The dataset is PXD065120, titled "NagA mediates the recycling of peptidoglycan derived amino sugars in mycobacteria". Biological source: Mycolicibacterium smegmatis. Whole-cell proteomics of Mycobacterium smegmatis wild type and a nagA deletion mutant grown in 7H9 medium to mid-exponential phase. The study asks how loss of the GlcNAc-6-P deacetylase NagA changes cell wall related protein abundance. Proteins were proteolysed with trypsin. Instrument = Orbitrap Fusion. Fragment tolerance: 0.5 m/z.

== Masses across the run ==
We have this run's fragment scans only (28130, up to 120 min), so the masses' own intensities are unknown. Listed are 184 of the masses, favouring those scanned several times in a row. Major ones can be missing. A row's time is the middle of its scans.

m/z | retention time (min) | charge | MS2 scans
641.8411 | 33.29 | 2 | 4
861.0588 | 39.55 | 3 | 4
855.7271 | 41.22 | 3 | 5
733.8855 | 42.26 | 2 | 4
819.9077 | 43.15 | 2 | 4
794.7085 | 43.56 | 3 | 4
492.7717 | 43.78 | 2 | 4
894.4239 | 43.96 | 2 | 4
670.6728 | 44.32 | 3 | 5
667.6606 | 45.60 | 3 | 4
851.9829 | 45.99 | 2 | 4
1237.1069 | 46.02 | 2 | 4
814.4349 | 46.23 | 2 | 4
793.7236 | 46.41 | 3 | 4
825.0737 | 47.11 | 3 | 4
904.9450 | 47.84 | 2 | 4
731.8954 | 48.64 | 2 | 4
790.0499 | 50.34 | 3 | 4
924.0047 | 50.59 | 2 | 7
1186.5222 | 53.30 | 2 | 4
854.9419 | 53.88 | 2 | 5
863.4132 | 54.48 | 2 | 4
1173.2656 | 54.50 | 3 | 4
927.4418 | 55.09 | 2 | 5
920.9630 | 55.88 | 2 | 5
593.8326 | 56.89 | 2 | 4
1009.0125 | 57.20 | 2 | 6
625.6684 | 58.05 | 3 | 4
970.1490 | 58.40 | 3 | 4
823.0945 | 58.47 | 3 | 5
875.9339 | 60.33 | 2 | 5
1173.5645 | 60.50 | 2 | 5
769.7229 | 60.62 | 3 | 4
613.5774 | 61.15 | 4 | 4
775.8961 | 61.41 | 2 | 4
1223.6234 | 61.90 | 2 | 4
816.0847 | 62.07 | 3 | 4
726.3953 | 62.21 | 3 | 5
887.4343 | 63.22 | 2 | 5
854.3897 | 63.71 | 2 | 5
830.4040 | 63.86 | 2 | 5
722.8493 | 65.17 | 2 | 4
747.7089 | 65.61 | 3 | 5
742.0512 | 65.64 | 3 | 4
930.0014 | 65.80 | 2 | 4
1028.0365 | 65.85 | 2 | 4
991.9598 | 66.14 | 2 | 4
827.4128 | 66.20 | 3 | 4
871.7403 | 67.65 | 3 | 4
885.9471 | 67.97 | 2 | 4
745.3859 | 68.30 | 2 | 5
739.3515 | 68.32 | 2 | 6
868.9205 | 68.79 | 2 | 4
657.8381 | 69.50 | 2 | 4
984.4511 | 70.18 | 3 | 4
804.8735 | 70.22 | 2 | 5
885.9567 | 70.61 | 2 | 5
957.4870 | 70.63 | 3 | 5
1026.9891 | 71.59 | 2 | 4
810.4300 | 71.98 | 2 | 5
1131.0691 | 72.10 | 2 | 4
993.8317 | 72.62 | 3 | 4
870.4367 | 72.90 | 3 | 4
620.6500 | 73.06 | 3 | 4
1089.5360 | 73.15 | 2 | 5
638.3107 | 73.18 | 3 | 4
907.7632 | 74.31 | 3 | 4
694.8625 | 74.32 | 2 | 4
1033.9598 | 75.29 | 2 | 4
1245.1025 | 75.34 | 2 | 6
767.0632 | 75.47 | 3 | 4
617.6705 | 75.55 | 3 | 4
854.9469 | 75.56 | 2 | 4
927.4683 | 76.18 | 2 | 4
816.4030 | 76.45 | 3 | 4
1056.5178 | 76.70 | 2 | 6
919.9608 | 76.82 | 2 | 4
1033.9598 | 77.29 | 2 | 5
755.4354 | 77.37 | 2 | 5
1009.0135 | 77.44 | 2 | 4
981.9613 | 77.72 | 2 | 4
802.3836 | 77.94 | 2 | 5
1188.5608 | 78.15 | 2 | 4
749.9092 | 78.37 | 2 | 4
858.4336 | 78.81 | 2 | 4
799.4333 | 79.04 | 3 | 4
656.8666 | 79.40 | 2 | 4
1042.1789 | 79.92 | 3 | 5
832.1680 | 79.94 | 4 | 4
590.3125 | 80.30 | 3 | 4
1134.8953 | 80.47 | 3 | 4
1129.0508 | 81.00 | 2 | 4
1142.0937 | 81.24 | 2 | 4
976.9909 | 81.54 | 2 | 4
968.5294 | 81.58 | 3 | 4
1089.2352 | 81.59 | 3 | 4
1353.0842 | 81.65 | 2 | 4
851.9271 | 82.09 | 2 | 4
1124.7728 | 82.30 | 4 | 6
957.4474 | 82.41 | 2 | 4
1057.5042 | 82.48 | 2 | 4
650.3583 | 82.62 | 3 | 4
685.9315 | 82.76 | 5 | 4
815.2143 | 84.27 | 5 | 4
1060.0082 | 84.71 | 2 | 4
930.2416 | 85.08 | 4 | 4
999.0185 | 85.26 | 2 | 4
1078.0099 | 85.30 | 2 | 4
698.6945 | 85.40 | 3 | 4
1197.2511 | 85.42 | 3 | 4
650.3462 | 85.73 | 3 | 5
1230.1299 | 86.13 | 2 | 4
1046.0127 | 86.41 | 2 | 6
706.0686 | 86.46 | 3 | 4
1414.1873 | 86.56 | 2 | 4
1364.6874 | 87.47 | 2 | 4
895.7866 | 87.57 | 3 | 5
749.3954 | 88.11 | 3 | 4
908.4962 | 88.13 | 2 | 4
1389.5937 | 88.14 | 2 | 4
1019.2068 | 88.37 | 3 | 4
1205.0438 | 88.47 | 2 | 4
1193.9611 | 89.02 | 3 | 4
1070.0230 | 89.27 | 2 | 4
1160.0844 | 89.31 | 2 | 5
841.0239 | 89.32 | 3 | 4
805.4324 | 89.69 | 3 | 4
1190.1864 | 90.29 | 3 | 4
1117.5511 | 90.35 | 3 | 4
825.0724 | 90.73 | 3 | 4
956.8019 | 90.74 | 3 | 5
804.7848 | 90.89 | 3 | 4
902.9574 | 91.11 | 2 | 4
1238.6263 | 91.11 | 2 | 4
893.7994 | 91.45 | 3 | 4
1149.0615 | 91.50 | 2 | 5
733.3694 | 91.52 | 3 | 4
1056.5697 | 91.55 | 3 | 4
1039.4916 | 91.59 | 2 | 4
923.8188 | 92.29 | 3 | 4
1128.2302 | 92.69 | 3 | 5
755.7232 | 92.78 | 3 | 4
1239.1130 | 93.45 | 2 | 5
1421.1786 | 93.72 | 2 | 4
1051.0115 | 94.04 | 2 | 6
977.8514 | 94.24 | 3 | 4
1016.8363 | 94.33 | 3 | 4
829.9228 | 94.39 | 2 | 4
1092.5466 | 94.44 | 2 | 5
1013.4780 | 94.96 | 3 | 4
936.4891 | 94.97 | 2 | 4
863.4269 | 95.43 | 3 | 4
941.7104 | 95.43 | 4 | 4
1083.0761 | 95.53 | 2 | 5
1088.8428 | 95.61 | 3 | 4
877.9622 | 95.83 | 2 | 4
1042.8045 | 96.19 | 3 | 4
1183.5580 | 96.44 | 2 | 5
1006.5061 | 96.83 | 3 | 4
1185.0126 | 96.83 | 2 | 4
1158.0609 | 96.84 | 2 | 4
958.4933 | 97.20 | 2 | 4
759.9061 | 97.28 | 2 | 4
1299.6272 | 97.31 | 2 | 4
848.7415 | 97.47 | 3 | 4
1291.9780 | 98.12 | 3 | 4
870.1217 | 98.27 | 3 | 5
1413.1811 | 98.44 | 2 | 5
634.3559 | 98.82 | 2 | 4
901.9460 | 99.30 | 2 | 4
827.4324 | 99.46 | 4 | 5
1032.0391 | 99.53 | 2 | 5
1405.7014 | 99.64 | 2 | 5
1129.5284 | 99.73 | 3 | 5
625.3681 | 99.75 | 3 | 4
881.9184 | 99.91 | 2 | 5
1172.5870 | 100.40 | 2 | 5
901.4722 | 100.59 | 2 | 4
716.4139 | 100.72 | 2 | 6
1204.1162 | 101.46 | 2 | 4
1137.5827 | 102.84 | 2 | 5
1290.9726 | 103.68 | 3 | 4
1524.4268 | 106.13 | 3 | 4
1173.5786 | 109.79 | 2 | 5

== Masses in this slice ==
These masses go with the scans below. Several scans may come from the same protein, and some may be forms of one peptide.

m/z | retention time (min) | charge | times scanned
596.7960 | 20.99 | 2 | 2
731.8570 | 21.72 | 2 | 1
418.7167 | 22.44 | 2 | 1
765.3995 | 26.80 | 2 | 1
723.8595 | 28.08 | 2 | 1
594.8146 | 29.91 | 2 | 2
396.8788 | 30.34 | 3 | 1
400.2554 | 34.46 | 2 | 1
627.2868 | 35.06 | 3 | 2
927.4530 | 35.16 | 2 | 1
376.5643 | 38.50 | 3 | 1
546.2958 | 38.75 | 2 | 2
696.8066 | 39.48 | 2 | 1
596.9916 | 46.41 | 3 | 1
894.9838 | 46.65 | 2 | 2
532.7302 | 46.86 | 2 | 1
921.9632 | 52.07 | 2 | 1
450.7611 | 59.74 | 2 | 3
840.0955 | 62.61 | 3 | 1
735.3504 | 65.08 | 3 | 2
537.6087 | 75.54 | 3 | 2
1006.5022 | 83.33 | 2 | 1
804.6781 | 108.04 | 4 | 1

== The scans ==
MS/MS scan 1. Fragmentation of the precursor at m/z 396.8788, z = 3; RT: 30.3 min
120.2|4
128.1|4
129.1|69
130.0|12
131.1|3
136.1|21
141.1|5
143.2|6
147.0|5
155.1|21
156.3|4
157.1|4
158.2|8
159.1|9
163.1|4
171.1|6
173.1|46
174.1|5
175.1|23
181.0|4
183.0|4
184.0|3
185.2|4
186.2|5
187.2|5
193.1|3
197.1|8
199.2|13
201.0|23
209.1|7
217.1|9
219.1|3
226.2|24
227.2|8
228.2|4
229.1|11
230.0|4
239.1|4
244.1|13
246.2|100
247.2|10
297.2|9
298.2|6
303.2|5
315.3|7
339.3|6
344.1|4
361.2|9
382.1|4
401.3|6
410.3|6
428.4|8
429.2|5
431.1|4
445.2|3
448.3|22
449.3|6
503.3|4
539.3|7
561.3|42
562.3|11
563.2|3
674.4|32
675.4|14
Suggested sequence: AEADKLLSDAR [99%]
Peak assignments:
246.2: y2+
173.1: a2+
561.3: y5+
674.4: y6+
175.1: y1+
201.0: b2+
448.3: y4+
675.4: y6+ 13C
244.1: a3+
562.3: y5+ 13C
229.1: y2-NH3+
361.2: y3+
449.3: y4+ 13C
344.1: y3-NH3+

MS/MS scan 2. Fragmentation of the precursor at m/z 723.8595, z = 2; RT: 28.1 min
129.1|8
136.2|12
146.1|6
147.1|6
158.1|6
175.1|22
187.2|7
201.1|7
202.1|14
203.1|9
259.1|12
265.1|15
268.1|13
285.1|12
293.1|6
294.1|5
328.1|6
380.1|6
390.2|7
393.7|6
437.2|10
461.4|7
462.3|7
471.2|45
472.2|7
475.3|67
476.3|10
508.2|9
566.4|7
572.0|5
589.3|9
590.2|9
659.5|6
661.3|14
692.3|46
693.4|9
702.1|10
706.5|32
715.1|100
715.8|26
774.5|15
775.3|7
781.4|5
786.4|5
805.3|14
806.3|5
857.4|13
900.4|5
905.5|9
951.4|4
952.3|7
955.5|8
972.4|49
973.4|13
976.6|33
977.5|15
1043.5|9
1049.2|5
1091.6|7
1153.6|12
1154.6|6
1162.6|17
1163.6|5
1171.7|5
Suggested sequence: QRADAMLADAQTR [99%]
Peak assignments:
715.1: prec-H2O++
475.3: y4+
972.4: b9+
471.2: b4+
976.6: y9+
175.1: y1+
1162.6: y11+
774.5: y7+
977.5: y9+ 13C
661.3: y6+
973.4: b9+ 13C
268.1: b2-NH3+
857.4: b8+
285.1: b2+
259.1: y2-NH3+
1153.6: b11-H2O+
476.3: y4+ 13C
905.5: y8+
1043.5: b10+
955.5: b9-NH3+
472.2: b4+ 13C
1091.6: y10+
775.3: y7+ 13C
158.1: y1-NH3+
393.7: b7++
786.4: b7+
1163.6: y11+ 13C

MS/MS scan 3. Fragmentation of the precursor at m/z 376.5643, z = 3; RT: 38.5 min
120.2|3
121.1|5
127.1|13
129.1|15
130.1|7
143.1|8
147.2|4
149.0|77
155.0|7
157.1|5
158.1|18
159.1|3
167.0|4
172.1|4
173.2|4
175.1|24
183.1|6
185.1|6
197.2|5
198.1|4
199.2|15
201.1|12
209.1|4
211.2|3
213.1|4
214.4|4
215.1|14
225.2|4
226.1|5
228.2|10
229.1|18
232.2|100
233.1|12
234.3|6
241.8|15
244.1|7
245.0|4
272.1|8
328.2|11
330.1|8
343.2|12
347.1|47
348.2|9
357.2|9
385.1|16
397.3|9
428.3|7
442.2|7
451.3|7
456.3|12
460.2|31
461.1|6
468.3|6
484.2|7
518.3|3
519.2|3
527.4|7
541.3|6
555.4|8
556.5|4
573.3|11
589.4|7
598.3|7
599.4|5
Suggested sequence: VKDLVIIDGR [99%]
Peak assignments:
232.2: y2+
347.1: y3+
460.2: y4+
175.1: y1+
158.1: y1-NH3+
215.1: y2-NH3+
343.2: b3+
456.3: b4+
573.3: y5+
228.2: b2+
330.1: y3-NH3+
555.4: b5+
461.1: y4+ 13C
556.5: b5+ 13C

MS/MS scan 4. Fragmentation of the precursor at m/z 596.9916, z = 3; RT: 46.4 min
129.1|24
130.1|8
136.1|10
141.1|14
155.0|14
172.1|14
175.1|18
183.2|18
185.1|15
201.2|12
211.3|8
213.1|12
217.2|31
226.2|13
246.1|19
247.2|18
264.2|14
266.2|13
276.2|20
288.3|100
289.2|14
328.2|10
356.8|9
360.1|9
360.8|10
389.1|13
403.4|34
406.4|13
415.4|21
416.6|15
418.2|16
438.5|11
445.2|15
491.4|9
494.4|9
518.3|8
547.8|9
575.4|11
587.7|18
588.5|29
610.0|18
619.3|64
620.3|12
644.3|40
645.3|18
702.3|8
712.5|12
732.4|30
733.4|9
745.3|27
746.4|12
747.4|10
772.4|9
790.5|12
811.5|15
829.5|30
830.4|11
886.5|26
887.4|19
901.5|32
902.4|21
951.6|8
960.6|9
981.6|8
Suggested sequence: APGAHKLDIGPITDDIR [99%]
Peak assignments:
288.3: y2+
619.3: y5+
403.4: y3+
829.5: y7+
732.4: y6+
886.5: y8+
415.4: y7++
887.4: y8+ 13C
175.1: y1+
141.1: a2+
226.2: b3+
620.3: y5+ 13C
790.5: b8+
830.4: y7+ 13C
960.6: b10+
733.4: y6+ 13C
518.3: y4+
981.6: y9-H2O+

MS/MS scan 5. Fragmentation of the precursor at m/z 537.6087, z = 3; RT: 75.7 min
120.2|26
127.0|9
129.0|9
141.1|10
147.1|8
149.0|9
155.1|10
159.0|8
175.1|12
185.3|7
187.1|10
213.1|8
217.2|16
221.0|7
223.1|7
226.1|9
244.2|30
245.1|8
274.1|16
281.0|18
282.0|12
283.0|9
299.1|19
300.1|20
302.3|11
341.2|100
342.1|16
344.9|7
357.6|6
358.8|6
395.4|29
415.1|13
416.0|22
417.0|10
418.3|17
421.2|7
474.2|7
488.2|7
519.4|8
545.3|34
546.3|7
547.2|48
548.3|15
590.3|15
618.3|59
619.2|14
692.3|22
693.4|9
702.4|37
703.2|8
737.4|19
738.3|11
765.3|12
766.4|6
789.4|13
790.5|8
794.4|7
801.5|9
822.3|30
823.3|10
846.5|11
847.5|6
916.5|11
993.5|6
Suggested sequence: RFNEAFGPFGFPPK [99%]
Peak assignments:
341.2: y3+
618.3: b5+
547.2: b4+
545.3: y5+
244.2: y2+
822.3: b7+
395.4: y7++
120.2: imm(F)
692.3: y6+
418.3: b3+
274.1: b4++
548.3: b4+ 13C
590.3: a5+
619.2: b5+ 13C
789.4: y7+
765.3: b6+
846.5: y8+
823.3: b7+ 13C
693.4: y6+ 13C
129.0: a1+ or y1-H2O+
147.1: y1+
790.5: y7+ 13C
488.2: y4+
546.3: y5+ 13C
847.5: y8+ 13C
993.5: y9+
766.4: b6+ 13C

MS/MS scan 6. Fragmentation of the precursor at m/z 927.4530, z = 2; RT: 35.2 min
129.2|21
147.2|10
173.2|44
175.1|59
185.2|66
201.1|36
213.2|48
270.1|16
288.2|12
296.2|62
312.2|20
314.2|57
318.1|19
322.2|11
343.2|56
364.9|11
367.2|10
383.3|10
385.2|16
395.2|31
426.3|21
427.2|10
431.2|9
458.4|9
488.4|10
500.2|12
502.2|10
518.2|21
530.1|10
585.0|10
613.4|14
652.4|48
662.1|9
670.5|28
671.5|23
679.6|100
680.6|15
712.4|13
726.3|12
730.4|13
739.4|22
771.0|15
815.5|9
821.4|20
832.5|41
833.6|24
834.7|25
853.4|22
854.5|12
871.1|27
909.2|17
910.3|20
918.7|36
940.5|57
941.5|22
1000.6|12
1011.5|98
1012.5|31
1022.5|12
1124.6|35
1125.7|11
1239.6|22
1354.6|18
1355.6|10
Suggested sequence: IVTVSDDIASNSPENHR [99%]
Peak assignments:
1011.5: y9+
185.2: a2+
296.2: b3-H2O+
175.1: y1+
940.5: y8+
314.2: b3+
213.2: b2+
652.4: y5+
918.7: prec-H2O++
1124.6: y10+
395.2: b4-H2O+
1012.5: y9+ 13C
871.1: y16++
739.4: y6+
941.5: y8+ 13C
853.4: y7+
1239.6: y11+
426.3: y3+
312.2: y2+
821.4: y15++
1354.6: y12+
771.0: y14++
730.4: b7+
712.4: b7-H2O+ or y13-H2O++
854.5: y7+ 13C
1125.7: y10+ 13C
1355.6: y12+ 13C
815.5: a8+

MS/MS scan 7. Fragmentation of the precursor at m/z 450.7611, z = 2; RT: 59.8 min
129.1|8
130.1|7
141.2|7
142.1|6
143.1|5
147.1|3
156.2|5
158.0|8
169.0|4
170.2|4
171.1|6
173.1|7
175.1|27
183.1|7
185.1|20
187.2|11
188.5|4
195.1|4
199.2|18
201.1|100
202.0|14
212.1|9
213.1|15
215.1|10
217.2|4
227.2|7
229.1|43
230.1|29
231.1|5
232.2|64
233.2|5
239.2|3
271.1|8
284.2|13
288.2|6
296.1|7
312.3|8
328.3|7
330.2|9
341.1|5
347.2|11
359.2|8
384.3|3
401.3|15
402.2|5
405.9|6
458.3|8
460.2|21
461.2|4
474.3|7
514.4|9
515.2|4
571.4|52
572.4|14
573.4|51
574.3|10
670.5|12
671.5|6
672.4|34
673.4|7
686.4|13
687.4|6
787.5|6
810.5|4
Compared with scan 3, this peptide measures about 227.16 Da lighter. The peaks in common include that scan's y1+, y2+, y3+, y4+ and y5+. Moved by the same mass: that scan's b4+ to 229.1 (b2+ here), b5+ to 328.3 (b3+ here).
Suggested sequence: DLVIIDGR [70%]; alternatively DIVVDALR [30%]
The fragments do not clearly separate these candidates.
Peak assignments (top candidate):
201.1: a2+
232.2: y2+
573.4: y5+
229.1: b2+
672.4: y6+
175.1: y1+
460.2: y4+
347.2: y3+
574.3: y5+ 13C
215.1: y2-NH3+
212.1: b2-NH3+
330.2: y3-NH3+
158.0: y1-NH3+
328.3: b3+
673.4: y6+ 13C
461.2: y4+ 13C

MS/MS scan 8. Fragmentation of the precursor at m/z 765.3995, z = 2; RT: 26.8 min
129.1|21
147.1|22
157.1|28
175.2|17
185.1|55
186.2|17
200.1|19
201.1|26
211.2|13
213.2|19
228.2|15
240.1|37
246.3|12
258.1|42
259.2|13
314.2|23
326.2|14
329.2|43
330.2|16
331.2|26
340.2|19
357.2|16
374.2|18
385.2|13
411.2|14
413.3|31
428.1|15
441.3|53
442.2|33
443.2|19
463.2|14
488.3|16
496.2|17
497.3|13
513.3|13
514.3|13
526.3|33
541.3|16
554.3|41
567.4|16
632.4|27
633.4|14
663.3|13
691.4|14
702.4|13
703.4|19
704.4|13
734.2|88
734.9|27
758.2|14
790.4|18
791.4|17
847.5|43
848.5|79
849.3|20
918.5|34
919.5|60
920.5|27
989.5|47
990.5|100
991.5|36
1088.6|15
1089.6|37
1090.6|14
Suggested sequence: LAEQVAAGSAGSNGAVK [99%]
Peak assignments:
185.1: b2+
989.5: y12+
847.5: y10+
918.5: y11+
157.1: a2+
632.4: y7+
314.2: b3+
147.1: y1+
129.1: y1-H2O+
703.4: y8+
790.4: y9+
374.2: y4+
541.3: b5+
357.2: y4-NH3+
488.3: y5+
228.2: y2-H2O+
1088.6: y13+
633.4: y7+ 13C
513.3: a5+
246.3: y2+

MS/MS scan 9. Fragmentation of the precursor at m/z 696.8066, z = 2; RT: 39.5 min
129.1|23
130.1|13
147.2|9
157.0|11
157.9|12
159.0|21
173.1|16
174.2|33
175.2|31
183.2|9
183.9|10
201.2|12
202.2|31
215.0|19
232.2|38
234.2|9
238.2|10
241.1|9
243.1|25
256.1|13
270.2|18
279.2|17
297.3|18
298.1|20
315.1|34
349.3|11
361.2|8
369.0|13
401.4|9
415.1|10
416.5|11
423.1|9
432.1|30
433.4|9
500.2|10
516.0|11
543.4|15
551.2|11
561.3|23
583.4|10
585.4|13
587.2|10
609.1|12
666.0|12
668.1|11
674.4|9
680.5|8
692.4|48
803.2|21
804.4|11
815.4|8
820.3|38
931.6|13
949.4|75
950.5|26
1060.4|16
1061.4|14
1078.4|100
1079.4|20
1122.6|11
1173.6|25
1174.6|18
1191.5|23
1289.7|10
Suggested sequence: NSLEEQMEAEGR [99%]
Peak assignments:
1078.4: y9+
949.4: y8+
692.4: y6+
820.3: y7+
232.2: y2+
315.1: b3+
174.2: a2+
202.2: b2+
432.1: y4+
950.5: y8+ 13C
1173.6: y10-H2O+
1191.5: y10+
561.3: y5+
298.1: b3-NH3+
1079.4: y9+ 13C
1174.6: y10-H2O+ 13C
157.0: y1-H2O+
361.2: y3+
815.4: b7-NH3+

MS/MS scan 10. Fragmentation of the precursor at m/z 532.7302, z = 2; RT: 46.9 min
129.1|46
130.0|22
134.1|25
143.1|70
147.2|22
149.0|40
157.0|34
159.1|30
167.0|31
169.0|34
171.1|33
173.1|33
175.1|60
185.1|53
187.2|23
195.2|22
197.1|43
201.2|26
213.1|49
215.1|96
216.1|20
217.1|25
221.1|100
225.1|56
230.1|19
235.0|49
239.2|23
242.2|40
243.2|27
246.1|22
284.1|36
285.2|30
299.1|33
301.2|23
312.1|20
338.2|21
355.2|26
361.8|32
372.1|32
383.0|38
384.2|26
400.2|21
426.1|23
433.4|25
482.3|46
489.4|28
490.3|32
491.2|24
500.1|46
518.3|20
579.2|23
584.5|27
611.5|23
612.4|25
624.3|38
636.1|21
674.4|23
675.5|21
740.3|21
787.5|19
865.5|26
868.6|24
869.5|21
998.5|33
Suggested sequence: VANDFPDATD [90%]
Peak assignments:
143.1: a2+
235.0: y2+
171.1: b2+
217.1: y2-H2O+
134.1: y1+
400.2: b4+
518.3: y5+

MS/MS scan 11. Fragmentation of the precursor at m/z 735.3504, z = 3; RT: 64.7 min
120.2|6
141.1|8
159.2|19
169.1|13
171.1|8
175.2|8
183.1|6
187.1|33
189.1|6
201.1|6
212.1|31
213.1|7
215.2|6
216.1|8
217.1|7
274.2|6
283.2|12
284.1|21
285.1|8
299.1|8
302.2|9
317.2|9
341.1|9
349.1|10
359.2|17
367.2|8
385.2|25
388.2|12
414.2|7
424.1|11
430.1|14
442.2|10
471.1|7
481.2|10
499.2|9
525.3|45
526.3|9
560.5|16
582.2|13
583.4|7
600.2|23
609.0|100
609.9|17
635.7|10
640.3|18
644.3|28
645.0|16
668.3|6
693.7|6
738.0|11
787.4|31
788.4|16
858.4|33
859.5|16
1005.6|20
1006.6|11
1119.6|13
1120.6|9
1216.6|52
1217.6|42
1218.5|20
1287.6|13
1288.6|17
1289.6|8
Suggested sequence: EGDTGGTISVAPNFAFDHAAAR [99%]
Peak assignments:
609.0: y11++
1216.6: y11+
525.3: y5+
1217.6: y11+ 13C
187.1: b2+
858.4: y8+
787.4: y7+
644.3: y12++
385.2: b4-H2O+
284.1: b3-H2O+
1005.6: y9+
159.2: a2+ or y3++
640.3: y6+
560.5: y10++
788.4: y7+ 13C
859.5: y8+ 13C
430.1: y12+++ or y8++
169.1: b2-H2O+
1287.6: y12+
1119.6: y10+
388.2: y4+
1006.6: y9+ 13C
442.2: b5-H2O+
499.2: b6-H2O+
526.3: y5+ 13C
317.2: y3+
302.2: b3+
1120.6: y10+ 13C
299.1: y3-H2O+
175.2: y1+
120.2: imm(F)
274.2: a3+

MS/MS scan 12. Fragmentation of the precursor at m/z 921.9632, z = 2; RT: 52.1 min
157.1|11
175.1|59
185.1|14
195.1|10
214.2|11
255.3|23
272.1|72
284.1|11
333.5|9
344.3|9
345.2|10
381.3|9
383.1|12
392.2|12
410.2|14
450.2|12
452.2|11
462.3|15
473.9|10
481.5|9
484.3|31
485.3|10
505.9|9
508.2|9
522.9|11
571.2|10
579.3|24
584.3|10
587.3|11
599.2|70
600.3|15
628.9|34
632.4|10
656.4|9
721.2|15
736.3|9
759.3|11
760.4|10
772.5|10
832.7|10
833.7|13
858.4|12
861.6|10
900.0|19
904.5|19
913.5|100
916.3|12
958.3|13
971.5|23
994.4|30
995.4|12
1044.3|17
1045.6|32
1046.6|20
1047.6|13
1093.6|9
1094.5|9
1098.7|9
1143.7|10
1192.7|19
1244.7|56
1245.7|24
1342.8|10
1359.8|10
Suggested sequence: RDPDDTSEQLVIVAER [99%]
Peak assignments:
272.1: b2+
599.2: b5+
175.1: y1+
1244.7: y11+
628.9: b11++
484.3: b4+
1245.7: y11+ 13C
1044.3: b9+
600.3: b5+ 13C
916.3: b8+
522.9: b9++
157.1: y1-H2O+
587.3: y5+
759.3: a7+
1143.7: y10+
485.3: b4+ 13C
571.2: a5+
1359.8: y12+

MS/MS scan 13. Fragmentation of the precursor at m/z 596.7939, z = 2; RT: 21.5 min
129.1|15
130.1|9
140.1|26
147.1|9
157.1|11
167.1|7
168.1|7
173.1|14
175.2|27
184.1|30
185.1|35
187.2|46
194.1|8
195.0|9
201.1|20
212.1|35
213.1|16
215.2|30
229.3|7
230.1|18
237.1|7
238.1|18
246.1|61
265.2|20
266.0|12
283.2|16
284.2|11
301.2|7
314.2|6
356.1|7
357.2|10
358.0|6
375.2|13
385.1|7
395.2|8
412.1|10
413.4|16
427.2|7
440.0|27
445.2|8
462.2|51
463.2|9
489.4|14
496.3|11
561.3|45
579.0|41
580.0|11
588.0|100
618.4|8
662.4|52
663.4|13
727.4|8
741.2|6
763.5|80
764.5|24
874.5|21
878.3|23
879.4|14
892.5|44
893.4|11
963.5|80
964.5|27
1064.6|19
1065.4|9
Suggested sequence: QTAETTVSEAR [99%]
Peak assignments:
588.0: prec-H2O++
963.5: y9+
763.5: y7+
246.1: y2+
662.4: y6+
462.2: y4+
561.3: y5+
892.5: y8+
212.1: b2-H2O+
964.5: y9+ 13C
175.2: y1+
764.5: y7+ 13C
874.5: y8-H2O+
1064.6: y10+
230.1: b2+
283.2: b3-H2O+
413.4: b4-NH3+
663.4: y6+ 13C
375.2: y3+
893.4: y8+ 13C
157.1: y1-H2O+
357.2: y3-H2O+
412.1: b4-H2O+
463.2: y4+ 13C
1065.4: y10+ 13C
445.2: y4-NH3+
229.3: y2-NH3+
301.2: b3+

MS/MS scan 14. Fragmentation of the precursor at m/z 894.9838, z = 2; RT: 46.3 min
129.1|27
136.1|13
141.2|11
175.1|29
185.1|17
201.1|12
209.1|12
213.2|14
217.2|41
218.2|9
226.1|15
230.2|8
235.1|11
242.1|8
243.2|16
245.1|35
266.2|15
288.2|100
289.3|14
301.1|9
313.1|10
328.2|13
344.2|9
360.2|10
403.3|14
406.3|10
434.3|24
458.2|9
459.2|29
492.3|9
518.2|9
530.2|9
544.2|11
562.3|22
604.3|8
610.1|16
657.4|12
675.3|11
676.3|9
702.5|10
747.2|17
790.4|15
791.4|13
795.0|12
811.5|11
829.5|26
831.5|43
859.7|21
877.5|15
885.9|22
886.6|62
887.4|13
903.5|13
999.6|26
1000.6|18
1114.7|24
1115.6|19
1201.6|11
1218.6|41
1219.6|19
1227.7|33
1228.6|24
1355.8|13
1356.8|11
The same neutral mass as scan 4, in a different charge state and at about the same time. The peaks in common include scan 4's b3+, b8+, y1+, y2+, y3+, y4+ and y7+.
Suggested sequence: APGAHKLDIGPITDDIR [99%]
Peak assignments:
288.2: y2+
1227.7: y11+
175.1: y1+
829.5: y7+
999.6: y9+
434.3: b5+
1114.7: y10+
1228.6: y11+ 13C
885.9: prec-H2O++
562.3: b6+
859.7: y16++
1115.6: y10+ 13C
1000.6: y9+ 13C
747.2: y13++
226.1: b3+
790.4: b8+
403.3: y3+
903.5: b9+
1355.8: y12+
657.4: b7-H2O+
675.3: b7+
141.2: a2+
1356.8: y12+ 13C
406.3: a5+
518.2: y4+

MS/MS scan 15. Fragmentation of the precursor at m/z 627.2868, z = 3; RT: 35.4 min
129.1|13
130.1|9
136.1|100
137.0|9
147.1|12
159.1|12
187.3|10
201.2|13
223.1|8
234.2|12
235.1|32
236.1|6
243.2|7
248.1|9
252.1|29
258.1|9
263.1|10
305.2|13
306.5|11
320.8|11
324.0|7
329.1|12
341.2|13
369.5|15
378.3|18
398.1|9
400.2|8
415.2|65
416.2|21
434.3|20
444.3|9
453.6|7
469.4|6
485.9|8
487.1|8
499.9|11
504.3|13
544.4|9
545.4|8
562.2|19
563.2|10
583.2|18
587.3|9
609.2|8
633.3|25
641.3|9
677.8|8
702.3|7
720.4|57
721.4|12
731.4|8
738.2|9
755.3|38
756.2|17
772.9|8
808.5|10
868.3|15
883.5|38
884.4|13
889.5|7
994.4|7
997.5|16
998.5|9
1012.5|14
Suggested sequence: NHYPQDLEYSAQEASK [99%]
Peak assignments:
136.1: imm(Y)
415.2: b3+
720.4: y7+
883.5: y15++
755.3: b6+
235.1: b2-NH3+
252.1: b2+
633.3: y6+
434.3: y4+
562.2: y5+
378.3: b6++
756.2: b6+ 13C
997.5: b8+
868.3: b7+
1012.5: y9+
129.1: y1-H2O+
305.2: y3+
234.2: y2+
721.4: y7+ 13C
147.1: y1+
320.8: b5++
398.1: b3-NH3+
998.5: b8+ 13C
702.3: y7-H2O+
994.4: y9-H2O+

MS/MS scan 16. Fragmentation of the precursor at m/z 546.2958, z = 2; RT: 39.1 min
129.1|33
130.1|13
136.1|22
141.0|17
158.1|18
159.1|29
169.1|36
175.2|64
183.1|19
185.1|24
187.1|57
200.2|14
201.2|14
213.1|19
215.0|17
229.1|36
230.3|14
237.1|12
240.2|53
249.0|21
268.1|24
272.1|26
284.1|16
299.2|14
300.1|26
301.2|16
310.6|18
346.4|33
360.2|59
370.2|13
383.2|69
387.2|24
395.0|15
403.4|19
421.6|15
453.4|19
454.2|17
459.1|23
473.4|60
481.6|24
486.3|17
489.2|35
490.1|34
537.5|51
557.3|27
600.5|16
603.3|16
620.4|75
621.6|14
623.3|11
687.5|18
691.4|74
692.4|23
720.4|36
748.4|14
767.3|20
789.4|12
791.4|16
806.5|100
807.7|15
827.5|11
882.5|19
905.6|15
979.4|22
Suggested sequence: EGVDAFLGKR [99%]
Peak assignments:
806.5: y7+
620.4: y5+
691.4: y6+
383.2: b4-H2O+
175.2: y1+
473.4: y4+
360.2: y3+
187.1: b2+
537.5: prec-H2O++
169.1: b2-H2O+
346.4: y6++
159.1: a2+
268.1: b3-H2O+
692.4: y6+ 13C
453.4: y8++
158.1: y1-NH3+
807.7: y7+ 13C
905.6: y8+
789.4: b8+

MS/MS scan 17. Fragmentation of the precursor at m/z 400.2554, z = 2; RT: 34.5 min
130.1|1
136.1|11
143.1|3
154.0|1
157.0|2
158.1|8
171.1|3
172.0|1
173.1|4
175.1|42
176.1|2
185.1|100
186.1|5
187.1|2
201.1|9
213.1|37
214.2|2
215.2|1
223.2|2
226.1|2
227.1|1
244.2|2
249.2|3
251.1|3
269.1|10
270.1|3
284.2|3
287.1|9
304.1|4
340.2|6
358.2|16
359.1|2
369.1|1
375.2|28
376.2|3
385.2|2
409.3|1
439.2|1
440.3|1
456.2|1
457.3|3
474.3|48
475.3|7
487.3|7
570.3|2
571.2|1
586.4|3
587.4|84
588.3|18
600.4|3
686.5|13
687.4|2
Suggested sequence: LVIVAER [99%]
Peak assignments:
185.1: a2+
587.4: y5+
474.3: y4+
175.1: y1+
213.1: b2+
375.2: y3+
588.3: y5+ 13C
358.2: y3-NH3+
686.5: y6+
287.1: y2-NH3+
158.1: y1-NH3+
475.3: y4+ 13C
304.1: y2+
457.3: y4-NH3+
376.2: y3+ 13C
157.0: y1-H2O+
687.4: y6+ 13C
359.1: y3-NH3+ 13C
570.3: y5-NH3+

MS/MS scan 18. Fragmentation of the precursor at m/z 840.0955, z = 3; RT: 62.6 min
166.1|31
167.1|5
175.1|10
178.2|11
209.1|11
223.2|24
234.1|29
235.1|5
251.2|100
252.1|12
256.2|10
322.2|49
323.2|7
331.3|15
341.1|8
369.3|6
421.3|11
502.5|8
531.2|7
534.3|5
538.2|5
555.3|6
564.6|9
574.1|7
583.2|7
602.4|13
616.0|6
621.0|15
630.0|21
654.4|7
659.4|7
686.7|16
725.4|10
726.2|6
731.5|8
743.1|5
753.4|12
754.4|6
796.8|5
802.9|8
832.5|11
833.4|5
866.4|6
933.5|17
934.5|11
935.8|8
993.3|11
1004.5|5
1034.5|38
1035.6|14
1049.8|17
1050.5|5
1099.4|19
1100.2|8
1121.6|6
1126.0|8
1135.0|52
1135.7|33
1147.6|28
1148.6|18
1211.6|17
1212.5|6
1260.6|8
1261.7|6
Suggested sequence: LHAVLDNCHPSAILTTTEAAEGVR [99%]
Peak assignments:
251.2: b2+
1135.0: y22++
322.2: b3+
1034.5: y10+
166.1: y3++
1147.6: y11+
223.2: a2+
630.0: b12++
1099.4: y21++
1148.6: y11+ 13C
1049.8: y20++
933.5: y9+
686.7: b13++
331.3: y3+
621.0: b12-H2O++
1035.6: y10+ 13C
602.4: y6+
934.5: y9+ 13C
993.3: y19++
421.3: b4+
832.5: y8+
175.1: y1+
256.2: y2-H2O+
1260.6: y12+
502.5: b9++
731.5: y7+
531.2: y5+
1261.7: y12+ 13C
866.4: b8+
833.4: y8+ 13C
743.1: b14++
534.3: b5+

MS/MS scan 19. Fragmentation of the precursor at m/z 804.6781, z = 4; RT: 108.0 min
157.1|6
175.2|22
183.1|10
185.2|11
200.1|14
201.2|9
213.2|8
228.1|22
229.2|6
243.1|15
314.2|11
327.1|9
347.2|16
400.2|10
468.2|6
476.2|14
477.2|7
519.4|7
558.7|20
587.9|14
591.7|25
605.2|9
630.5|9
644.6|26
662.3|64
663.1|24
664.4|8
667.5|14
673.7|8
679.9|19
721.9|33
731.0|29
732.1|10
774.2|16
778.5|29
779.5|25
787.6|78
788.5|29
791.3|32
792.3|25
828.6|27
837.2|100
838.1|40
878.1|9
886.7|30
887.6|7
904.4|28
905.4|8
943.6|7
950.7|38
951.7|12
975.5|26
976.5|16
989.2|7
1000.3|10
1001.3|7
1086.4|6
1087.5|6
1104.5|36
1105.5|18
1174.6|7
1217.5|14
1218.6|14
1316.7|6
Suggested sequence: IPTGVQITHLNLATNVVQVIEALEGEEGDR [99%]
Peak assignments:
837.2: b16++
787.6: b15++
662.3: y6+
950.7: b18++
1104.5: y10+
791.3: y7+
886.7: b17++
778.5: b15-H2O++
904.4: y8+
644.6: b12++
975.5: y9+
663.1: y6+ 13C
175.2: y1+
679.9: b13++
1105.5: y10+ 13C
774.2: y7-NH3+
347.2: y3+
976.5: y9+ 13C
587.9: b11++
476.2: y4+
1217.5: y11+
185.2: b4++
183.1: a2+
1000.3: b19++
605.2: y5+
905.4: y8+ 13C
1174.6: b11+
157.1: y1-H2O+
1086.4: y10-H2O+
468.2: b5+
1316.7: y12+

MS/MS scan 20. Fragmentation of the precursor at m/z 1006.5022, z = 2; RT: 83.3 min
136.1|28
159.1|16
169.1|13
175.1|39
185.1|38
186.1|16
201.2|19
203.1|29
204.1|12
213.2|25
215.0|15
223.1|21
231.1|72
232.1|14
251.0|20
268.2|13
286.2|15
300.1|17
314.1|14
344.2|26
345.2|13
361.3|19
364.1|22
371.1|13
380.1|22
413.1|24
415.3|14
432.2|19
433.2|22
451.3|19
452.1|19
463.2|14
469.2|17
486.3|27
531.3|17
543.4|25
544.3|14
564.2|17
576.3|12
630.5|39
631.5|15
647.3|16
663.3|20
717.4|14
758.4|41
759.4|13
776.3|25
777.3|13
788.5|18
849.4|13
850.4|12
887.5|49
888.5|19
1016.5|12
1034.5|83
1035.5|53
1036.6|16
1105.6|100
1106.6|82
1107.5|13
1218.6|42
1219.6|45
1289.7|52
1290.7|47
Suggested sequence: TEISYEAIAFEQSGPITR [99%]
Peak assignments:
1105.6: y10+
1034.5: y9+
1106.6: y10+ 13C
231.1: b2+
1035.5: y9+ 13C
1289.7: y12+
887.5: y8+
1290.7: y12+ 13C
1218.6: y11+
758.4: y7+
630.5: y6+
175.1: y1+
203.1: a2+
136.1: imm(Y)
486.3: y4+
344.2: b3+
776.3: b7-H2O+
213.2: b2-H2O+
543.4: y5+
413.1: b4-H2O+
888.5: y8+ 13C
631.5: y6+ 13C
777.3: b7-H2O+ 13C
759.4: y7+ 13C
1016.5: y9-H2O+
576.3: b5-H2O+

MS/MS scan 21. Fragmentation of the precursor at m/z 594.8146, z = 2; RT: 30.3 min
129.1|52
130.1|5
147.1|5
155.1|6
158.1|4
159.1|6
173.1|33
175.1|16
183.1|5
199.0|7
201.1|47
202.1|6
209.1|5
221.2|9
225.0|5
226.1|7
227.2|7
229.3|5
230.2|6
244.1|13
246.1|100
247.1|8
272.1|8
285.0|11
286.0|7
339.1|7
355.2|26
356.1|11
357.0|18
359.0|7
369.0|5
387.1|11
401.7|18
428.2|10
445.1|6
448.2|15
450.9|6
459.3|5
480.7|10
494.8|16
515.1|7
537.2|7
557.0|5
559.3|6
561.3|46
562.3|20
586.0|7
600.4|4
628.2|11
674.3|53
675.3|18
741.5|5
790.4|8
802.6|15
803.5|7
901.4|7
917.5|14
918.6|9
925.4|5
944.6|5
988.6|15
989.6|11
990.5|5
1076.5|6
Same neutral mass as scan 1, in a different charge state and at about the same time. The peaks in common include that scan's b2+, y1+, y2+, y4+, y5+ and y6+.
Suggested sequence: AEADKLLSDAR [99%]
Peak assignments:
246.1: y2+
674.3: y6+
201.1: b2+
561.3: y5+
173.1: a2+
562.3: y5+ 13C
675.3: y6+ 13C
401.7: y7++
494.8: y9++
175.1: y1+
448.2: y4+
988.6: y9+
802.6: y7+
917.5: y8+
244.1: a3+
989.6: y9+ 13C
387.1: b4+
628.2: b6+
918.6: y8+ 13C
272.1: b3+
803.5: y7+ 13C
515.1: b5+
586.0: prec-H2O++
559.3: y10++
741.5: b7+
183.1: b2-H2O+
459.3: y8++
925.4: b9-H2O+
158.1: y1-NH3+
600.4: a6+

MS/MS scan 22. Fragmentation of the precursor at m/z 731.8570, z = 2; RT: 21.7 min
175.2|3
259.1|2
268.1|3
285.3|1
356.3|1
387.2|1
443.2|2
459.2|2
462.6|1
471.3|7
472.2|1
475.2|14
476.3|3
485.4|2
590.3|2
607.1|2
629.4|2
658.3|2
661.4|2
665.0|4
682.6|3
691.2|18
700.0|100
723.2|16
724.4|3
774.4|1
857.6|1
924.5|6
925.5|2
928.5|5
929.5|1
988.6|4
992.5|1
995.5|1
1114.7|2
Relative to scan 2, the neutral mass is about 15.99 Da heavier. Recurring here: that scan's b2+, b4+, y1+ and y4+. Shifted by that mass: scan 2's b9+ to 988.6.
Suggested sequence: QRADAM[Oxidation]LADAQTR [99%]
Peak assignments:
723.2: prec-H2O++
475.2: y4+
471.3: b4+
988.6: b9+
175.2: y1+
476.3: y4+ 13C
268.1: b2-NH3+
443.2: a4+
590.3: y5+
472.2: b4+ 13C
285.3: b2+
356.3: b3+

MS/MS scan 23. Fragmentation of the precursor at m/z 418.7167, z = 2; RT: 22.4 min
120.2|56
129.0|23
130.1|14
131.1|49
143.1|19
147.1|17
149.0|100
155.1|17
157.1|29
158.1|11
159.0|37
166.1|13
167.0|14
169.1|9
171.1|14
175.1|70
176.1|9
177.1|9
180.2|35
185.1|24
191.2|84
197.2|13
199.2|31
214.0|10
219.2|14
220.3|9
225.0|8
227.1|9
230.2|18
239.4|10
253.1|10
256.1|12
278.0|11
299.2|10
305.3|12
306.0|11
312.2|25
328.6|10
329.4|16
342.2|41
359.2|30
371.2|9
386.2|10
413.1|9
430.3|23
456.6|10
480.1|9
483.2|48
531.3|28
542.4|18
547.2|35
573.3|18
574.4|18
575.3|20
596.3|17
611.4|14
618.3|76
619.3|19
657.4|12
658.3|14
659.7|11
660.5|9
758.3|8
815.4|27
Suggested sequence: AFSTAPSR [99%]
Peak assignments:
191.2: a2+
618.3: y6+
175.1: y1+
120.2: imm(F)
342.2: y3-NH3+
359.2: y3+
157.1: y1-H2O+
531.3: y5+
430.3: y4+
575.3: b6+
619.3: y6+ 13C
219.2: b2+

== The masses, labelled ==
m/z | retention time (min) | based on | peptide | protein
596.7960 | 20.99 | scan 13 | QTAETTVSEAR | wag31
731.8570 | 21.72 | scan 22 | QRADAM[Oxidation]LADAQTR | wag31
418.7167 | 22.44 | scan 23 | AFSTAPSR | Enoyl-CoA hydratase/isomerase (A0R088)
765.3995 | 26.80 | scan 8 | LAEQVAAGSAGSNGAVK | Enoyl-CoA hydratase/isomerase (A0R088)
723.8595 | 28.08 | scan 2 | QRADAMLADAQTR | wag31
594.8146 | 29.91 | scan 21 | AEADKLLSDAR | wag31
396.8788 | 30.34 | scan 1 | AEADKLLSDAR | wag31
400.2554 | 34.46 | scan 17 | LVIVAER | fadD32
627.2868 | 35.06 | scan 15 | NHYPQDLEYSAQEASK | fadD32
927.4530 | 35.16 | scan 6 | IVTVSDDIASNSPENHR | lerK
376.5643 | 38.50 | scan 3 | VKDLVIIDGR | fadD32
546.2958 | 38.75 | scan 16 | EGVDAFLGKR | Enoyl-CoA hydratase/isomerase (A0R088)
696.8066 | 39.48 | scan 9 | NSLEEQMEAEGR | Enoyl-CoA hydratase/isomerase (A0R088)
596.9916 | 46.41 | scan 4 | APGAHKLDIGPITDDIR | fadD32
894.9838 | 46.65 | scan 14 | APGAHKLDIGPITDDIR | fadD32
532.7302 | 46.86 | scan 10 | VANDFPDATD | fadD32
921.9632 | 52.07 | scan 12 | RDPDDTSEQLVIVAER | fadD32
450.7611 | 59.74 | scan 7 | DLVIIDGR (uncertain) | fadD32, if the peptide is right
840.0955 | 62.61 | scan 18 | LHAVLDNCHPSAILTTTEAAEGVR | fadD32
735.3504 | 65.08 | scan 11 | EGDTGGTISVAPNFAFDHAAAR | fadD32
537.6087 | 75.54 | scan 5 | RFNEAFGPFGFPPK | fadD32
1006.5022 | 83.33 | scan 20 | TEISYEAIAFEQSGPITR | Enoyl-CoA hydratase/isomerase (A0R088)
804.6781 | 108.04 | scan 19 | IPTGVQITHLNLATNVVQVIEALEGEEGDR | fadD32

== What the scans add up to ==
- Scans 1, 2, 13, 21 and 22: 3 peptides of Cell wall synthesis protein Wag31 (wag31, A0R006). These scans cover residues 133-143 and 155-178 of its 272 residues.
- Scans 3, 4, 5, 10, 11, 12, 14, 15, 17, 18 and 19: 10 peptides of Long-chain-fatty-acid--AMP ligase FadD32 (fadD32, A0R618). These scans cover residues 119-142, 193-222, 271-292, 324-337, 484-509, 540-572 and 621-630 of its 630 residues. Scan 7 may belong here too.
- Scans 8, 9, 16, 20 and 23: 5 peptides of Enoyl-CoA hydratase/isomerase (MSMEG_4299, A0R088). These scans cover residues 2-19, 71-78, 198-214, 223-234 and 247-256 of its 261 residues.